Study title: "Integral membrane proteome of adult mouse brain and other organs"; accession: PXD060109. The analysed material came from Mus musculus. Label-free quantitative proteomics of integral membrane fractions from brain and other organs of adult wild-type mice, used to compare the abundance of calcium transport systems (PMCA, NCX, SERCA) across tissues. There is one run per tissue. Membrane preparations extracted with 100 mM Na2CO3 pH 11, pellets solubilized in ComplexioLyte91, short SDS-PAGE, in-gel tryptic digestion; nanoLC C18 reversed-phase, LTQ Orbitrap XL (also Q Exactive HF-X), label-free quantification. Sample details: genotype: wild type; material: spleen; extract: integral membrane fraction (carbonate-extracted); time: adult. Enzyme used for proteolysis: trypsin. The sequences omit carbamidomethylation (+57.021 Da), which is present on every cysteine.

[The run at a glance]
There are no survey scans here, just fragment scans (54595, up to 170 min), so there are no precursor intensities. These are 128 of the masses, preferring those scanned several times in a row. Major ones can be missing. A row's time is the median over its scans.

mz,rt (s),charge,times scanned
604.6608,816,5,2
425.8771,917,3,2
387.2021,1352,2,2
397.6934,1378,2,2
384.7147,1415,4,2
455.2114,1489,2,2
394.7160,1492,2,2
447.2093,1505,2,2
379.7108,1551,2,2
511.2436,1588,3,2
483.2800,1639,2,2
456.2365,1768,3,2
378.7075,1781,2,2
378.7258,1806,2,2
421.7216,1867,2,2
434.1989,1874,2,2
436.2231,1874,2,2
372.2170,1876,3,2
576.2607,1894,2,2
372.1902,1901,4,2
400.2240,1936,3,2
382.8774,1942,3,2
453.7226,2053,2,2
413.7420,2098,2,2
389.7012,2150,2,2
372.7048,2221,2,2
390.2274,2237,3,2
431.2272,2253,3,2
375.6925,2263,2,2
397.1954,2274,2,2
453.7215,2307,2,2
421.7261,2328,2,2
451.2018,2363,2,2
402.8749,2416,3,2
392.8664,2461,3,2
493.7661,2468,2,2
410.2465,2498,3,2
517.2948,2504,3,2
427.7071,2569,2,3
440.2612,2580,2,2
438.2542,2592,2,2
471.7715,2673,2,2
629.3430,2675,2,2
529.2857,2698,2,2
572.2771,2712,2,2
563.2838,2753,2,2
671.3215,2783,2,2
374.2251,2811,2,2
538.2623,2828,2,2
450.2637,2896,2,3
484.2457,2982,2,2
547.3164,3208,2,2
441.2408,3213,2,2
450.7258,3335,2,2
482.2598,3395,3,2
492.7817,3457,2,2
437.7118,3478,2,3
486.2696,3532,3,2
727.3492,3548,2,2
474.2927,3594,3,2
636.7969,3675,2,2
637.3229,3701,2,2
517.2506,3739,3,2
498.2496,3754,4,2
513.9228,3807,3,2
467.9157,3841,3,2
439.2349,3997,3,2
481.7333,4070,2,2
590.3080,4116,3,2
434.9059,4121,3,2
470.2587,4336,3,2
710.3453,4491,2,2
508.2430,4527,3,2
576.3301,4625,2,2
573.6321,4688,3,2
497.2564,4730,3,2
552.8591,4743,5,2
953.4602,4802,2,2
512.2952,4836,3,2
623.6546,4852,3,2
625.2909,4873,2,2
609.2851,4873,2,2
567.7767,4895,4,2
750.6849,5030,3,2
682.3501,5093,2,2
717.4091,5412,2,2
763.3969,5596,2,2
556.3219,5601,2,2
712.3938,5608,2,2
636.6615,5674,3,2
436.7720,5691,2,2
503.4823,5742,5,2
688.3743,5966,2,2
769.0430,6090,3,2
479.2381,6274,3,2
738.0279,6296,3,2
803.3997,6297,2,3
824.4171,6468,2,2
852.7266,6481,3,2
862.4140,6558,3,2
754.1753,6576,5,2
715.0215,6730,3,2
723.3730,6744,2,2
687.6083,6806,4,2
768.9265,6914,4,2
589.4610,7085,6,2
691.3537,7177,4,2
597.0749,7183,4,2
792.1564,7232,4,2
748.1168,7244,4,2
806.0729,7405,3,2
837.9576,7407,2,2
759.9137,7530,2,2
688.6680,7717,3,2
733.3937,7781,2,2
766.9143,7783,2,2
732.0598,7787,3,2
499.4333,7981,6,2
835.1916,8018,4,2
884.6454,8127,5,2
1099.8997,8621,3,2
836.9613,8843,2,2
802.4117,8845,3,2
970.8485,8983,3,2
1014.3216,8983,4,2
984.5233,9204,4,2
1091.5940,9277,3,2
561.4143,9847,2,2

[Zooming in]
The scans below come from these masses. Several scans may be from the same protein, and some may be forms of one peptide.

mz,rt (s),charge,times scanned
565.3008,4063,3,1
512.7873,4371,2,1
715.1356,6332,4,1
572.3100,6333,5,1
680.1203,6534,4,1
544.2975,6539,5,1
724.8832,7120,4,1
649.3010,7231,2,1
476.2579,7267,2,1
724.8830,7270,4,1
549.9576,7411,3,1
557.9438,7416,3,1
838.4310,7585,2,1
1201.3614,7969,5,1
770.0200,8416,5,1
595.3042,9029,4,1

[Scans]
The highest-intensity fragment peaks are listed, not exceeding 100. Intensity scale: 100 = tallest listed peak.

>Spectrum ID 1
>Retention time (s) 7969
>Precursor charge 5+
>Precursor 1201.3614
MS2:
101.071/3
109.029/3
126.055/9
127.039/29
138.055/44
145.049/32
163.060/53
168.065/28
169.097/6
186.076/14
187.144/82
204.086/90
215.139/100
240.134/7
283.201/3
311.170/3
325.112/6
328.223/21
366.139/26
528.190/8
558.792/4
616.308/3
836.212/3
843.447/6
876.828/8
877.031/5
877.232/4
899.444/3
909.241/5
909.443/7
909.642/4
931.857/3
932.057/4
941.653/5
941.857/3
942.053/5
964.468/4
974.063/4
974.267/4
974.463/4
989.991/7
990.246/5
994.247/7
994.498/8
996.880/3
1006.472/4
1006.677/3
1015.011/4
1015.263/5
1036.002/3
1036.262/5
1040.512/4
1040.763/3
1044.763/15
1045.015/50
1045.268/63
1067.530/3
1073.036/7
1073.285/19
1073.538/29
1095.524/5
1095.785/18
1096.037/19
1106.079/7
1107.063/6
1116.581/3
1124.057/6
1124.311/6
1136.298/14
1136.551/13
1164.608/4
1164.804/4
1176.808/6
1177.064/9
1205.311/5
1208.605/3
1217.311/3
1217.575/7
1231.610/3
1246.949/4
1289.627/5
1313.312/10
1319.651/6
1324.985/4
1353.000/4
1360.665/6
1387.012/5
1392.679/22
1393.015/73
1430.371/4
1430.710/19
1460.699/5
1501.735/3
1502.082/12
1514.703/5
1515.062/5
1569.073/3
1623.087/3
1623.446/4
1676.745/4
Matched peaks: none
Match: no peptide assigned

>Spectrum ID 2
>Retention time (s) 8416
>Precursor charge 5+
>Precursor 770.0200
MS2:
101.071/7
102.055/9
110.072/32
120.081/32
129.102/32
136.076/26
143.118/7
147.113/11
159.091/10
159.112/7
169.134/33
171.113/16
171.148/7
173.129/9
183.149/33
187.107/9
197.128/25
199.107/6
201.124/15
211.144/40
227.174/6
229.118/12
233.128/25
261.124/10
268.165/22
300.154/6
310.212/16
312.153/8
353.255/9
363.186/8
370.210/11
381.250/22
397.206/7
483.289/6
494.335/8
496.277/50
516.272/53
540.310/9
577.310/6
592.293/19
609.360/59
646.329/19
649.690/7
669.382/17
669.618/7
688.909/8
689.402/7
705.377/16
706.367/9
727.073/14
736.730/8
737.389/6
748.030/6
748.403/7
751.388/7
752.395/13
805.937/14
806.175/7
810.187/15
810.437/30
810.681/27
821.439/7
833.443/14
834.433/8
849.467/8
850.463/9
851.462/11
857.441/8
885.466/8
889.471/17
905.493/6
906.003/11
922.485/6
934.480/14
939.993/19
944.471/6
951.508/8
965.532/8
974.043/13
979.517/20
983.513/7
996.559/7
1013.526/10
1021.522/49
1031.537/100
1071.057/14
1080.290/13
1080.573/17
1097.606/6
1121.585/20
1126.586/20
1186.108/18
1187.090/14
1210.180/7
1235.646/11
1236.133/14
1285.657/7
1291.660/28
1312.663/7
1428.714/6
Matched peaks: 101.071 [imm. Q], 102.055 [imm. E], 110.072 [imm. H], 129.102 [y1-18], 136.076 [imm. Y], 143.118 [internal VA-28], 147.113 [y1], 159.112 [internal SV-28], 169.134 [internal PV-28], 171.113 [internal VA], 173.129 [internal IS-28], 183.149 [a2], 187.107 [internal SV], 197.128 [internal PV], 199.107 [internal PT], 201.124 [internal IS], 211.144 [b2], 229.118 [internal LD], 233.128 [internal PY-28], 261.124 [internal PY], 268.165 [internal PVA], 300.154 [internal ALD], 310.212 [b3], 353.255 [a4], 363.186 [y3], 370.210 [internal PGSK], 381.250 [b4], 397.206 [internal ALDP], 494.335 [b5], 496.277 [internal PVALD], 516.272 [y9^2], 592.293 [y5], 609.360 [b6], 646.329 [y11^2], 688.909 [b14^2], 705.377 [y6], 833.443 [y7], 850.463 [b9], 889.471 [y15^2], 934.480 [y8], 939.993 [y16^2], 1013.526 [y9-18], 1021.522 [y17^2], 1031.537 [y9], 1071.057 [y18^2], 1121.585 [y19^2], 1186.108 [y20^2], 1235.646 [y21^2], 1291.660 [y11], 1428.714 [y12]
Match: LPVALDPGSKISVVVETVYTHVLHPYPTQITQSEK
Certainty: very high
From: Dolichyl-diphosphooligosaccharide--protein glycosyltransferase subunit 1 (Rpn1, Q91YQ5)

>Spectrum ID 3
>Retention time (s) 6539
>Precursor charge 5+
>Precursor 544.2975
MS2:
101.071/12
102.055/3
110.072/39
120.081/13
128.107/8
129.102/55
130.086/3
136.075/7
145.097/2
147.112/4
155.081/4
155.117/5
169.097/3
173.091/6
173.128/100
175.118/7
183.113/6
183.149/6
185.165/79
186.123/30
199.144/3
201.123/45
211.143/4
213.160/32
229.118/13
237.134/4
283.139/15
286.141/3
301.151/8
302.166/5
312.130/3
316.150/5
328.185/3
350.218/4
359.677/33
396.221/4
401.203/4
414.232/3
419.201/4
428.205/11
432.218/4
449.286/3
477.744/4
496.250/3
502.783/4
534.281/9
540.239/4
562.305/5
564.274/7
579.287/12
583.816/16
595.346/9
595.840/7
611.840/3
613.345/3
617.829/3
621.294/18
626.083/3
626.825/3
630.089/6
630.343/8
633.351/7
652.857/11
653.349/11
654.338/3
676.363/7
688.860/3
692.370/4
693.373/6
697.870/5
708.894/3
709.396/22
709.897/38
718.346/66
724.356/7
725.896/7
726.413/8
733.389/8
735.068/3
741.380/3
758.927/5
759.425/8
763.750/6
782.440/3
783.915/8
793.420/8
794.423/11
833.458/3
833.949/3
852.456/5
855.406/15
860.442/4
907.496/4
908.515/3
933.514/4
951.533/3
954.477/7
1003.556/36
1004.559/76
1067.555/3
Matched peaks: 102.055 [imm. E], 110.072 [imm. H], 173.128 [a2], 175.118 [y1], 183.113 [b2-18], 201.123 [b2], 312.130 [internal SSH], 316.150 [b3], 328.185 [internal VDL], 350.218 [internal LVH], 359.677 [y8^2], 401.203 [internal VTAE], 419.201 [y9-18^2], 428.205 [y9^2], 432.218 [y4-18], 449.286 [internal VLVH], 477.744 [y10^2], 534.281 [y11^2], 564.274 [y6], 583.816 [y12^2], 621.294 [y7], 633.351 [y13^2], 688.860 [y14-18^2], 697.870 [y14^2], 718.346 [y8], 733.389 [y15^2], 763.750 [y23^3], 783.915 [y16^2], 833.458 [y17^2], 855.406 [y9], 954.477 [y10], 1067.555 [y11]
Match: TVDLSSHLAKVTAEVVLVHPGGGSTSR
Certainty: very high
From: Dolichyl-diphosphooligosaccharide--protein glycosyltransferase subunit 1 (Rpn1, Q91YQ5)

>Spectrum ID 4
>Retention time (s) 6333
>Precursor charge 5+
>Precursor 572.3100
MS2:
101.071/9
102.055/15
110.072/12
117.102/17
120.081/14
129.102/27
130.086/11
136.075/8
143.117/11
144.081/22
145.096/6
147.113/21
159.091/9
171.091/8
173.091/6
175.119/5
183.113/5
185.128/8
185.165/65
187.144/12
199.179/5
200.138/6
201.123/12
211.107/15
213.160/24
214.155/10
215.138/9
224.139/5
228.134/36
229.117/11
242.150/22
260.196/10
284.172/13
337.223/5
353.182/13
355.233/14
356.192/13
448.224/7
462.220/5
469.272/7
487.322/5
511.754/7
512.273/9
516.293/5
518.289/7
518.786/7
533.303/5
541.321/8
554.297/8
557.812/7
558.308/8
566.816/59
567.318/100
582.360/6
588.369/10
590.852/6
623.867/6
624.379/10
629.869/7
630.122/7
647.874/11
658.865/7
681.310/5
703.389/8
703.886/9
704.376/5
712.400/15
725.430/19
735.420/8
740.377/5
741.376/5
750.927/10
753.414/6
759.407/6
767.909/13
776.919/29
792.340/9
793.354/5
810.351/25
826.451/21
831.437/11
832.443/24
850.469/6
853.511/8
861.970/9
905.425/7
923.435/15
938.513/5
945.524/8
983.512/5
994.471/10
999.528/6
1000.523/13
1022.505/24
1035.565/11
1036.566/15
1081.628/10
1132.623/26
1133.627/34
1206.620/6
Matched peaks: 102.055 [imm. E], 110.072 [imm. H], 129.102 [y1-18], 130.086 [y1-17], 147.113 [y1], 159.091 [imm. W], 185.165 [a2], 213.160 [b2], 260.196 [y2], 487.322 [y5], 511.754 [b9^2], 518.289 [y14^3], 541.321 [y10^2], 588.369 [y6], 590.852 [y11^2], 647.874 [y12^2], 703.389 [y13-18^2], 703.886 [y13-17^2], 712.400 [y13^2], 725.430 [y7], 767.909 [y14-18^2], 776.919 [y14^2], 826.451 [y15^2], 853.511 [y8], 861.970 [y16^2], 1022.505 [b9], 1081.628 [y10], 1206.620 [b11]
Match: VIEVSHWGNIAVEENVDLKHTGAVLK
Certainty: very high
From: Dolichyl-diphosphooligosaccharide--protein glycosyltransferase subunit 1 (Rpn1, Q91YQ5)
Likely co-fragmented peptide: VQQLLPPWQVQIHK (3+), giving 228.134 [b2], 284.172 [y2], 356.192 [b3], 469.272 [b4], 582.360 [b5], 624.379 [y5], 938.513 [y7], 1035.565 [y8], 1132.623 [y9]

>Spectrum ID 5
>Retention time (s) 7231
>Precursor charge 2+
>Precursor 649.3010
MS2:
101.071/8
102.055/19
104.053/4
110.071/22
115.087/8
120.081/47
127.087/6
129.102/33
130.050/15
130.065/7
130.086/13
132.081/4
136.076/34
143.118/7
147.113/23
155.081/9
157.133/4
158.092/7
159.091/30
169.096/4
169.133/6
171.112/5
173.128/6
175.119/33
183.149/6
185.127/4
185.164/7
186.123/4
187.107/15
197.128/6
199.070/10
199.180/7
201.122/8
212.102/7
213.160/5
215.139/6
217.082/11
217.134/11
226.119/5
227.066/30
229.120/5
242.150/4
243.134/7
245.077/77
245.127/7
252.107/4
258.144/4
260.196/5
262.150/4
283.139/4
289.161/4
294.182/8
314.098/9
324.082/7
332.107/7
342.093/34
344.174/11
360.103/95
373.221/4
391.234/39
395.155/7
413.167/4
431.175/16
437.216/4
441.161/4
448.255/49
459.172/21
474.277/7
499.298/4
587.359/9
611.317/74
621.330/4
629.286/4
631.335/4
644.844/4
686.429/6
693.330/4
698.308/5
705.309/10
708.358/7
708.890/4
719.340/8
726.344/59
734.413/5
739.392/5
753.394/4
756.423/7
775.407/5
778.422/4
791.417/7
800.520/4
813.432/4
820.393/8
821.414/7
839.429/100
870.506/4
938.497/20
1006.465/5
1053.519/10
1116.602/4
Matched peaks: 102.055 [imm. E], 120.081 [imm. F], 127.087 [internal GP-28], 129.102 [y1-18], 130.086 [y1-17], 136.076 [imm. Y], 147.113 [y1], 155.081 [internal GP], 185.164 [internal VL-28], 201.122 [internal LD-28], 213.160 [internal VL], 217.082 [a2], 217.134 [internal PF-28], 227.066 [b2-18], 229.120 [internal LD], 245.077 [b2], 245.127 [internal PF], 294.182 [y2], 332.107 [a3], 342.093 [b3-18], 360.103 [b3], 373.221 [y3-18], 391.234 [y3], 431.175 [a4], 441.161 [b4-18], 448.255 [y4], 459.172 [b4], 611.317 [y5], 726.344 [y6], 821.414 [y7-18], 839.429 [y7], 938.497 [y8], 1053.519 [y9]
Match: [+27.9949]-SEDVLDYGPFK
Certainty: moderate
Next best: S[+27.9949]EDVLDYGPFK, very low
From: Dolichyl-diphosphooligosaccharide--protein glycosyltransferase subunit 1 (Rpn1, Q91YQ5)

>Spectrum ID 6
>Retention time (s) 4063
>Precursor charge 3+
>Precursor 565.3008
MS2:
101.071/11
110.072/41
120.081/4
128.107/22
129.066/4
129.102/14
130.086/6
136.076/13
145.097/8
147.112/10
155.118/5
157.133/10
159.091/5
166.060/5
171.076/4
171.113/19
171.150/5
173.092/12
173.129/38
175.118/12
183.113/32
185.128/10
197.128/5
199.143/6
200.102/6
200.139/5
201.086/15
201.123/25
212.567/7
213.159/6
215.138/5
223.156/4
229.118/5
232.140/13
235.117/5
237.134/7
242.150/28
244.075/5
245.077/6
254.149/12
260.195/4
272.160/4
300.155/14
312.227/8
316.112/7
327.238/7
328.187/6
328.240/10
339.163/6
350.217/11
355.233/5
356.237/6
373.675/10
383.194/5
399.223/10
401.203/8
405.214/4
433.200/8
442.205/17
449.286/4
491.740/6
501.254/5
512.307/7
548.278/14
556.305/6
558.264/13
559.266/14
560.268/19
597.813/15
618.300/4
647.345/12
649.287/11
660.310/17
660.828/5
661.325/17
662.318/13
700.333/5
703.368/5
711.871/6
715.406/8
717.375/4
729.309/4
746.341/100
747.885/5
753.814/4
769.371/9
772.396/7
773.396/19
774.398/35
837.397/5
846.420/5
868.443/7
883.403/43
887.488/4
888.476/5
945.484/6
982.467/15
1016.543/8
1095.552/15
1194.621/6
Matched peaks: 110.072 [imm. H], 145.097 [internal TA-28], 171.150 [internal VV-28], 173.092 [internal TA], 173.129 [a2], 175.118 [y1], 183.113 [b2-18], 199.143 [internal VV], 201.086 [internal AE], 201.123 [b2], 213.159 [internal VL], 229.118 [internal EV], 235.117 [internal HP], 237.134 [internal VH], 254.149 [b3-18], 272.160 [b3], 300.155 [internal AEV], 312.227 [internal VVL], 328.187 [internal EVV], 350.217 [internal LVH], 373.675 [y8^2], 383.194 [b4-18], 399.223 [internal AEVV], 401.203 [b4], 433.200 [y9-18^2], 442.205 [y9^2], 449.286 [internal VLVH], 491.740 [y10^2], 548.278 [y11^2], 597.813 [y12^2], 647.345 [y13^2], 649.287 [y7], 711.871 [y14^2], 729.309 [y8-17], 746.341 [y8], 883.403 [y9], 982.467 [y10], 1095.552 [y11], 1194.621 [y12]
Match: VTAEVVLVHPGGGS[+27.9949]TSR
Certainty: very low
Next best: VTAEVVLVHPGGGSTS[+27.9949]R, very low; VTAEVVLVHPGGGST[+27.9949]SR, very low
From: Dolichyl-diphosphooligosaccharide--protein glycosyltransferase subunit 1 (Rpn1, Q91YQ5)

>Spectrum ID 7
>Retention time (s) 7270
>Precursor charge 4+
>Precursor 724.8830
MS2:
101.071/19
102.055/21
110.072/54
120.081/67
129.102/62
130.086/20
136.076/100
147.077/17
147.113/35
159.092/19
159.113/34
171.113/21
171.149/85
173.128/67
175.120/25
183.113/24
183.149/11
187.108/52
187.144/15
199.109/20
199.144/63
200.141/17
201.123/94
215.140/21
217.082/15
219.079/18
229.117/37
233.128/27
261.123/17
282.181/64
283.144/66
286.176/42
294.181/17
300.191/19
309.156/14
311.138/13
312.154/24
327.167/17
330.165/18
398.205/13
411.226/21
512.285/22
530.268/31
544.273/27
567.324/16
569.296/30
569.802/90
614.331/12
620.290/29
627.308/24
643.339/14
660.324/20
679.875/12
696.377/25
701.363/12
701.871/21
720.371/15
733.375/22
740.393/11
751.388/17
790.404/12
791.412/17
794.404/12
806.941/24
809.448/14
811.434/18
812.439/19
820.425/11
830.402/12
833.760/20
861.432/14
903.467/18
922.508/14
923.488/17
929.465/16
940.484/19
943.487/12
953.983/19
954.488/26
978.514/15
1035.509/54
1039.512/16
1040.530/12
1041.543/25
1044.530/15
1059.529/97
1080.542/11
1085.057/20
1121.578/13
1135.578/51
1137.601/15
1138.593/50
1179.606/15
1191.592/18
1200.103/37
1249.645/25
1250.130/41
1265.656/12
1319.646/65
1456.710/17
Matched peaks: 101.071 [imm. Q], 102.055 [imm. E], 110.072 [imm. H], 129.102 [y1-18], 130.086 [y1-17], 136.076 [imm. Y], 147.113 [y1], 173.128 [a2], 183.113 [b2-18], 201.123 [b2], 282.181 [b3-18], 286.176 [internal SVV], 300.191 [b3], 309.156 [internal PTQ-18], 312.154 [internal VET-18], 327.167 [internal PTQ], 330.165 [internal VET], 530.268 [y9^2], 620.290 [y5], 660.324 [y11^2], 720.371 [precursor-18^4], 733.375 [y6], 861.432 [y7], 903.467 [y15^2], 953.983 [y16^2], 954.488 [y16^2 iso1], 1035.509 [y17^2], 1059.529 [y9], 1085.057 [y18^2], 1135.578 [y19^2], 1191.592 [y20-17^2], 1200.103 [y20^2], 1249.645 [y21^2], 1319.646 [y11], 1456.710 [y12]
Match: ISVVVETVYTHVLHPYPTQITQS[+27.9949]EK
Certainty: low
Next best: ISVVVETVYTHVLHPYPTQIT[+27.9949]QSEK, very low
From: Dolichyl-diphosphooligosaccharide--protein glycosyltransferase subunit 1 (Rpn1, Q91YQ5)

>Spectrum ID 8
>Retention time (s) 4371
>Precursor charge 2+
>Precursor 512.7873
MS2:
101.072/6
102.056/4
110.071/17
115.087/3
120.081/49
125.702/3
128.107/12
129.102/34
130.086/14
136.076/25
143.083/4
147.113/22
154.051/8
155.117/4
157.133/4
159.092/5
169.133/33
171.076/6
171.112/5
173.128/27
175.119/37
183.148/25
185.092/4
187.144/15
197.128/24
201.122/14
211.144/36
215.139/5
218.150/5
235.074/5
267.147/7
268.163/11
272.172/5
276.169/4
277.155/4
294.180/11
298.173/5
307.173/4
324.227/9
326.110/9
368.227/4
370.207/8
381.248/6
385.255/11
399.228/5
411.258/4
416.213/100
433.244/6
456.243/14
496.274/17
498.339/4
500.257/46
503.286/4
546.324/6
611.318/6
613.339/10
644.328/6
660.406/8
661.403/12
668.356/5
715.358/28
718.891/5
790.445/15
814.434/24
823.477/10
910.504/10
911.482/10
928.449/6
Relative to scan 2, the neutral mass is about 2821.50 Da lighter. Shared peaks include scan 2's b2, b4 and y1.
Matched peaks: 129.102 [y1-18], 130.086 [y1-17], 147.113 [y1], 183.148 [a2], 211.144 [b2], 268.163 [internal PVA], 381.248 [b4], 416.213 [y4], 456.243 [y9^2], 496.274 [internal PVALD], 644.328 [y6], 715.358 [y7], 814.434 [y8], 911.482 [y9]
Match: LPVALDPGS[+27.9949]K
Certainty: high
From: Dolichyl-diphosphooligosaccharide--protein glycosyltransferase subunit 1 (Rpn1, Q91YQ5)

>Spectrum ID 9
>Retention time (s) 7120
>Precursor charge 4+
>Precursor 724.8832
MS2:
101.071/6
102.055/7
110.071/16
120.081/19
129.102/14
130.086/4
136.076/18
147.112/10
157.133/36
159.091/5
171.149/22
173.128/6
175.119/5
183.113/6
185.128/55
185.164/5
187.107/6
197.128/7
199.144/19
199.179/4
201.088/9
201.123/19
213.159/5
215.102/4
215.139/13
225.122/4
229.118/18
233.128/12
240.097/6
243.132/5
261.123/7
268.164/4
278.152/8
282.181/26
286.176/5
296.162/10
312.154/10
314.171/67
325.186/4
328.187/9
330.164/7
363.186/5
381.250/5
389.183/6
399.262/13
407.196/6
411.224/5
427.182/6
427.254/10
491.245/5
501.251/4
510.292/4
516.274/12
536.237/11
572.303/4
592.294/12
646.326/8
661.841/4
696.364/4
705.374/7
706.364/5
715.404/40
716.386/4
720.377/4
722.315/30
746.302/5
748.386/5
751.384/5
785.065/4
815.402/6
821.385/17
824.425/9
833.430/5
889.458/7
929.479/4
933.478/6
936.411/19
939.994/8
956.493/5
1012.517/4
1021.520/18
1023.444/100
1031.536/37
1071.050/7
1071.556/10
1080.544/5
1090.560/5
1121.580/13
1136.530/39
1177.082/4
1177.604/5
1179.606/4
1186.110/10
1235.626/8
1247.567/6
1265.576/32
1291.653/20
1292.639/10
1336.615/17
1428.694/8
Matched peaks: none
Match: unknown

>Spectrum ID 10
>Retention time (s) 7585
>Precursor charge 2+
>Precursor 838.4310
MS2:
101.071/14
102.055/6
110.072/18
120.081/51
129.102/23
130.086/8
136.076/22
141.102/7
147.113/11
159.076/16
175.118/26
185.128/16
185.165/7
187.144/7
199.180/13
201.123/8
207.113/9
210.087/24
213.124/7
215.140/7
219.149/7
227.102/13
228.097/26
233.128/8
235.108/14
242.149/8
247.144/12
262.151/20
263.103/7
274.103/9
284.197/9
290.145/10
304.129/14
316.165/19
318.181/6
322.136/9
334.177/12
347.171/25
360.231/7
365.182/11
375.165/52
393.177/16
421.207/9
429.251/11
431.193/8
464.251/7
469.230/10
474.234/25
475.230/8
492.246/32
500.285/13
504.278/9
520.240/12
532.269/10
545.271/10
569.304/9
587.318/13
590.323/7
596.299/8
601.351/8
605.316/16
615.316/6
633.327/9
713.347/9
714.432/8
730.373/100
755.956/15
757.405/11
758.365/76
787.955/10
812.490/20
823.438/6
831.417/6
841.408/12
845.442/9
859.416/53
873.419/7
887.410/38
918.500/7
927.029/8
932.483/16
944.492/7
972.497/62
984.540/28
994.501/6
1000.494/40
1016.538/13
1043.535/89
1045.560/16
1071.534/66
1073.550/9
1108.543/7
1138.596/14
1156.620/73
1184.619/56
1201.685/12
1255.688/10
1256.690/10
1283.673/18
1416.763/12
Matched peaks: none
Match: not identified

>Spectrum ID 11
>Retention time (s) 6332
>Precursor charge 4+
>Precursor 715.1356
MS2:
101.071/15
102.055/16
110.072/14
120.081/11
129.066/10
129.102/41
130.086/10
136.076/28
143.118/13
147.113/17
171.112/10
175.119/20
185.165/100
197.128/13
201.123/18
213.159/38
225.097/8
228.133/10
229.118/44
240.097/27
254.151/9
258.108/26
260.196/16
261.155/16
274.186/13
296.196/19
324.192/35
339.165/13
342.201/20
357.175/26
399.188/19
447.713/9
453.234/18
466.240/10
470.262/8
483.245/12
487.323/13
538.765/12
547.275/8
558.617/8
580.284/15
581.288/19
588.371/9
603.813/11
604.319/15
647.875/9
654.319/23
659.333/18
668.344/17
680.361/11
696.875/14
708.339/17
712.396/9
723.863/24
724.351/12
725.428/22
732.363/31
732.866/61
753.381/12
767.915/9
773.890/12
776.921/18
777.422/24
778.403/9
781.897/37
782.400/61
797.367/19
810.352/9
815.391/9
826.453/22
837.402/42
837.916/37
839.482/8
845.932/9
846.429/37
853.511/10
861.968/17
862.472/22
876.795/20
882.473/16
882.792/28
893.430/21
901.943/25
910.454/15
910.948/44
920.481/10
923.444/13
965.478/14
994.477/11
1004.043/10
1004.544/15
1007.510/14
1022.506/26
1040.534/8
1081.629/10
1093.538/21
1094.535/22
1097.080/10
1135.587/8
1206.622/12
The same neutral mass as scan 4, at another charge and at about the same time. Recurring here: scan 4's y7, y8, y10, y12^2, y13^2, y14^2, y15^2 and y16^2.
Matched peaks: 102.055 [imm. E], 110.072 [imm. H], 129.102 [y1-18], 130.086 [y1-17], 147.113 [y1], 185.165 [a2], 213.159 [b2], 228.133 [internal GAV], 260.196 [y2], 324.192 [b3-18], 342.201 [b3], 487.323 [y5], 588.371 [y6], 603.813 [b11^2], 604.319 [b11^2 iso1], 647.875 [y12^2], 712.396 [y13^2], 725.428 [y7], 767.915 [y14-18^2], 776.921 [y14^2], 777.422 [y14^2 iso1], 782.400 [b14^2], 826.453 [y15^2], 853.511 [y8], 861.968 [y16^2], 862.472 [y16^2 iso1], 994.477 [b18-17^2], 1004.043 [y19^2], 1004.544 [y19^2 iso1], 1022.506 [b9], 1081.629 [y10], 1097.080 [y20^2], 1135.587 [b10], 1206.622 [b11]
Match: VIEVSHWGNIAVEENVDLKHTGAVLK
Certainty: very high
From: Dolichyl-diphosphooligosaccharide--protein glycosyltransferase subunit 1 (Rpn1, Q91YQ5)
Likely co-fragmented peptide: RPHDYQPLPGM[+15.9949]SENPSVYVPGVVSTVVPDSAHK (5+), giving 654.319 [y6], 753.381 [y7], 797.367 [b6], 1040.534 [y10]

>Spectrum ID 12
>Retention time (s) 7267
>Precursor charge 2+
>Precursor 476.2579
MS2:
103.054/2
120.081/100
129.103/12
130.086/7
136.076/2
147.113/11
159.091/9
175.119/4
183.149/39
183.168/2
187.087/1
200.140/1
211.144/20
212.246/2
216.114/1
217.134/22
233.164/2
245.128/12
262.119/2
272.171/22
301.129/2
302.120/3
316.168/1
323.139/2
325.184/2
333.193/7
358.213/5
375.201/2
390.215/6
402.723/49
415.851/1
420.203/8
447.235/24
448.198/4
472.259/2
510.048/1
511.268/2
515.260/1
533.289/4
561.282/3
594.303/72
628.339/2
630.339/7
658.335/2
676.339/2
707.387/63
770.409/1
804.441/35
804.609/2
Matched peaks: 120.081 [imm. F], 129.103 [y1-18], 130.086 [y1-17], 147.113 [y1], 159.091 [imm. W], 183.149 [internal PL-28], 211.144 [internal PL], 217.134 [a2], 245.128 [b2], 262.119 [internal FGG], 301.129 [internal GGW], 316.168 [y2-17], 333.193 [y2], 358.213 [b3], 375.201 [internal LFGG], 390.215 [y3], 402.723 [y7^2], 447.235 [y4], 448.198 [internal FGGW], 472.259 [internal PLFGG], 594.303 [y5], 658.335 [internal PLFGGW], 707.387 [y6], 804.441 [y7]
Match: FPLFGGWK
Certainty: very high
From: Dolichyl-diphosphooligosaccharide--protein glycosyltransferase subunit 1 (Rpn1, Q91YQ5)

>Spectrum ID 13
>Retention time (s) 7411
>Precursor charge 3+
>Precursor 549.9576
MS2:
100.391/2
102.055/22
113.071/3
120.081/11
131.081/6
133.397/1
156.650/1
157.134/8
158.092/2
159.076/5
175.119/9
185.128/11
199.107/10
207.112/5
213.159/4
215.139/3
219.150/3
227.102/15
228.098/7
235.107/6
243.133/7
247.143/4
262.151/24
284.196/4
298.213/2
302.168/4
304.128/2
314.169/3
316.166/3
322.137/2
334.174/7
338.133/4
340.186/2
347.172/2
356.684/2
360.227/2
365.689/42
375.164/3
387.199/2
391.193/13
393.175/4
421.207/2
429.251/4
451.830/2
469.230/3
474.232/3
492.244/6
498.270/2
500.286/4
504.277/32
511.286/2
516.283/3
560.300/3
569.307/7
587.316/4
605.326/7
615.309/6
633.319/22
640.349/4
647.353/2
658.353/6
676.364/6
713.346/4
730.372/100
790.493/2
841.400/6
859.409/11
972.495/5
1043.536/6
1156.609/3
Matched peaks: 102.055 [imm. E], 120.081 [imm. F], 131.081 [a2], 157.134 [internal LA-28], 158.092 [y1-17], 159.076 [b2], 175.119 [y1], 185.128 [internal LA], 199.107 [internal EP-28], 207.112 [internal SF-28], 213.159 [internal VL], 215.139 [internal LE-28], 219.150 [internal FV-28], 227.102 [internal EP], 228.098 [b3-18], 235.107 [internal SF], 243.133 [internal LE], 247.143 [internal FV], 262.151 [y2], 284.196 [internal VLA], 298.213 [internal LAL], 304.128 [internal SSF-18], 314.169 [internal ALE], 316.166 [internal SFV-18], 322.137 [internal SSF], 334.174 [internal SFV], 340.186 [internal LEP], 356.684 [y6-18^2], 360.227 [internal FVL], 365.689 [y6^2], 375.164 [b4-18], 391.193 [y3], 393.175 [b4], 421.207 [y7-18^2], 469.230 [internal LEPE], 474.232 [b5-18], 492.244 [b5], 504.277 [y4], 587.316 [b6-18], 605.326 [b6], 615.309 [y5-18], 633.319 [y5], 658.353 [b7-18], 676.364 [b7], 713.346 [y6-17], 730.372 [y6], 841.400 [y7-18], 859.409 [y7], 972.495 [y8], 1043.536 [y9], 1156.609 [y10]
Match: ASSFVLALEPELESR
Certainty: very high
From: Dolichyl-diphosphooligosaccharide--protein glycosyltransferase subunit 1 (Rpn1, Q91YQ5)

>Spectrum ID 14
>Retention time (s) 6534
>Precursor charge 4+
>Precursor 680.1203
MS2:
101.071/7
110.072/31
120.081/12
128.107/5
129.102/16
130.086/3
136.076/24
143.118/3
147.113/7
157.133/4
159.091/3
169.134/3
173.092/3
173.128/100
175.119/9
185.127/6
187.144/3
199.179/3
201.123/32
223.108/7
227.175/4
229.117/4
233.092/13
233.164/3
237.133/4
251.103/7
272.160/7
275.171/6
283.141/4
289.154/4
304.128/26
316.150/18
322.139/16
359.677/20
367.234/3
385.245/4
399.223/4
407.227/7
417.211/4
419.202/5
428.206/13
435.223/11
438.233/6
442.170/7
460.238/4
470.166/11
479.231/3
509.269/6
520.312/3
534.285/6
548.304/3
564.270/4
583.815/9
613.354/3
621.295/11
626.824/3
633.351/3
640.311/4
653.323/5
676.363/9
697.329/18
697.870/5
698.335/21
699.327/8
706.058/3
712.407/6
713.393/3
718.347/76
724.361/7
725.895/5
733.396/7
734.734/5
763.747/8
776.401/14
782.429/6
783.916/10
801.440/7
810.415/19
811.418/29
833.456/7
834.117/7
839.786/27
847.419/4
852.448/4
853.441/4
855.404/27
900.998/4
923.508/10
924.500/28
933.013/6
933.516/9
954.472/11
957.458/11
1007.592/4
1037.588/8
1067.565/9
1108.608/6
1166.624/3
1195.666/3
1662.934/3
Same neutral mass as scan 3, at another charge and at about the same time. Shared peaks include scan 3's y11^2, y12^2, y13^2, y14^2, y15^2, y16^2, y17^2 and y23^3.
Matched peaks: 110.072 [imm. H], 157.133 [internal LA-28], 173.092 [internal TA], 173.128 [a2], 175.119 [y1], 185.127 [internal LA], 201.123 [b2], 229.117 [internal DL], 237.133 [internal VH], 272.160 [internal VTA], 316.150 [b3], 359.677 [y8^2], 399.223 [internal AEVV], 419.202 [y9-18^2], 428.206 [y9^2], 534.285 [y11^2], 564.270 [y6], 583.815 [y12^2], 621.295 [y7], 633.351 [y13^2], 697.870 [y14^2], 718.347 [y8], 733.396 [y15^2], 734.734 [y22^3], 763.747 [y23^3], 783.916 [y16^2], 801.440 [y24^3], 833.456 [y17^2], 839.786 [y25^3], 853.441 [b8], 855.404 [y9], 924.500 [y19-17^2], 933.013 [y19^2], 933.516 [y19^2 iso1], 954.472 [y10], 1067.565 [y11], 1166.624 [y12]
Match: TVDLSSHLAKVTAEVVLVHPGGGSTSR
Certainty: very high
From: Dolichyl-diphosphooligosaccharide--protein glycosyltransferase subunit 1 (Rpn1, Q91YQ5)
Likely co-fragmented peptide: YSALIIGMAYGAK (2+), giving 147.113 [y1], 251.103 [b2], 275.171 [y3], 322.139 [b3], 435.223 [b4], 438.233 [y4], 509.269 [y5], 548.304 [b5], 640.311 [y6], 697.329 [y7], 810.415 [y8]

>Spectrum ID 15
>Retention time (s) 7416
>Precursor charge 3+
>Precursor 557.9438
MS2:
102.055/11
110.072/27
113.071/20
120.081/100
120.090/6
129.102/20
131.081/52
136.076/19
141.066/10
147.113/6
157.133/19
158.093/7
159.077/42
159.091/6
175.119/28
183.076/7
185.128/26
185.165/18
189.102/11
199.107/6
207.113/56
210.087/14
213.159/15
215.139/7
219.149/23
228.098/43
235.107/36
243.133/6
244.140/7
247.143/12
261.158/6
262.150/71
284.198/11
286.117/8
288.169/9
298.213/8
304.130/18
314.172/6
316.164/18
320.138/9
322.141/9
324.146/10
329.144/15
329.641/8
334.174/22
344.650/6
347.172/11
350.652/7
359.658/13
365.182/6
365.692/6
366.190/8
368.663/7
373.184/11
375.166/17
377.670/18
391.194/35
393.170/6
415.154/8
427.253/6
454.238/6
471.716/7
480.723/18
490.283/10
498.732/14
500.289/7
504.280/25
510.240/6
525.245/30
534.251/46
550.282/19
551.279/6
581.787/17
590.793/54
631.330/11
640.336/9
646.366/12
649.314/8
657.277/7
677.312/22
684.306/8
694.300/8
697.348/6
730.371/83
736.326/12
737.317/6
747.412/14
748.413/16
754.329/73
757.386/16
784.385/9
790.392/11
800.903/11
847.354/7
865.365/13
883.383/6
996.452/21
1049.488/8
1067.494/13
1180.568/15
Against scan 13, this peptide measures about 23.96 Da heavier. Shared peaks include that scan's b2, b4, y1, y2, y3 and y4. Moved by the same mass, divided by the ion's charge: that scan's y5 to 657.277, y6 to 754.329, y6^2 to 377.670, y7 to 883.383, y8 to 996.452.
Matched peaks: 102.055 [imm. E], 120.081 [imm. F], 131.081 [a2], 141.066 [b2-18], 157.133 [internal LA-28], 158.093 [y1-17], 159.077 [b2], 175.119 [y1], 185.128 [internal LA], 185.165 [internal VL-28], 207.113 [internal SF-28], 213.159 [internal VL], 215.139 [internal LE-28], 219.149 [internal FV-28], 228.098 [b3-18], 235.107 [internal SF], 243.133 [internal LE], 244.140 [y2-18], 247.143 [internal FV], 262.150 [y2], 284.198 [internal VLA], 298.213 [internal LAL], 304.130 [internal SSF-18], 314.172 [internal ALE], 316.164 [internal SFV-18], 320.138 [y5-18^2], 322.141 [internal SSF], 329.144 [y5^2], 334.174 [internal SFV], 365.182 [a4], 368.663 [y6-18^2], 373.184 [y3-18], 375.166 [b4-18], 377.670 [y6^2], 391.194 [y3], 393.170 [b4], 427.253 [internal LALE], 498.732 [y8^2], 504.280 [y4], 525.245 [y9-18^2], 534.251 [y9^2], 581.787 [y10-18^2], 590.793 [y10^2], 631.330 [y11-18^2], 640.336 [y11^2], 657.277 [y5], 736.326 [y6-18], 737.317 [y6-17], 754.329 [y6], 757.386 [y13^2], 800.903 [y14^2], 865.365 [y7-18], 883.383 [y7], 996.452 [y8], 1049.488 [y9-18], 1067.494 [y9], 1180.568 [y10]
Match: ASSFVLALEPELESR + an aluminium ion in place of three protons (+23.958 Da) (site open)
Certainty: high
From: Dolichyl-diphosphooligosaccharide--protein glycosyltransferase subunit 1 (Rpn1, Q91YQ5)

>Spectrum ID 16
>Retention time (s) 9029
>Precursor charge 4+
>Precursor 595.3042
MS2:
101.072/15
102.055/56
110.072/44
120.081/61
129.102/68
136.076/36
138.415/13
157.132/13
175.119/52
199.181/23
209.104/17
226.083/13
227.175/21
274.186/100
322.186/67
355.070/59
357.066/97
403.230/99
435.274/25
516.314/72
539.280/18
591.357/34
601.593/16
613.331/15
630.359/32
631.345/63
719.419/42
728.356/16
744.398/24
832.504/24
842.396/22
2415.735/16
Matched peaks: 101.072 [imm. Q], 102.055 [imm. E], 110.072 [imm. H], 157.132 [a2], 175.119 [y1], 209.104 [internal AH], 274.186 [y2], 322.186 [b3], 403.230 [y3], 435.274 [b4], 516.314 [y4], 591.357 [b6], 613.331 [y5-17], 630.359 [y5], 631.345 [b12^2], 719.419 [b7], 744.398 [y6], 832.504 [b8], 842.396 [y7-17]
Match: LAHLGVQIKGEDEEDNNLEVR
Certainty: very high
From: Dolichyl-diphosphooligosaccharide--protein glycosyltransferase subunit 1 (Rpn1, Q91YQ5)

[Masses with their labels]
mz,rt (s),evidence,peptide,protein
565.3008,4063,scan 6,VTAEVVLVHPGGGS[+27.9949]TSR (site uncertain),Rpn1
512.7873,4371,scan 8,LPVALDPGS[+27.9949]K,Rpn1
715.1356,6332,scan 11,VIEVSHWGNIAVEENVDLKHTGAVLK,Rpn1
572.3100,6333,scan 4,VIEVSHWGNIAVEENVDLKHTGAVLK,Rpn1
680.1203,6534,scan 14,TVDLSSHLAKVTAEVVLVHPGGGSTSR,Rpn1
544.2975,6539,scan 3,TVDLSSHLAKVTAEVVLVHPGGGSTSR,Rpn1
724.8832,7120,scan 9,unknown,-
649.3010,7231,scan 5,[+27.9949]-SEDVLDYGPFK (site uncertain),Rpn1
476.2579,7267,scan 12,FPLFGGWK,Rpn1
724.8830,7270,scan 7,ISVVVETVYTHVLHPYPTQITQS[+27.9949]EK (site uncertain),Rpn1
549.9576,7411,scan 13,ASSFVLALEPELESR,Rpn1
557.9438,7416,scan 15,"ASSFVLALEPELESR, carrying an aluminium ion in place of three protons (+23.958 Da) at an undetermined site",Rpn1
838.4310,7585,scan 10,unknown,-
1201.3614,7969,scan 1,unknown,-
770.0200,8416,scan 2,LPVALDPGSKISVVVETVYTHVLHPYPTQITQSEK,Rpn1
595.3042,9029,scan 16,LAHLGVQIKGEDEEDNNLEVR,Rpn1

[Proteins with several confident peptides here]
- Scans 2, 3, 4, 5, 6, 7, 8, 11, 12, 13, 14, 15 and 16: 10 peptides of Dolichyl-diphosphooligosaccharide--protein glycosyltransferase subunit 1 (Rpn1, Q91YQ5). These scans cover residues 40-102, 118-152, 195-205, 234-259 and 321-328 of its 608 residues.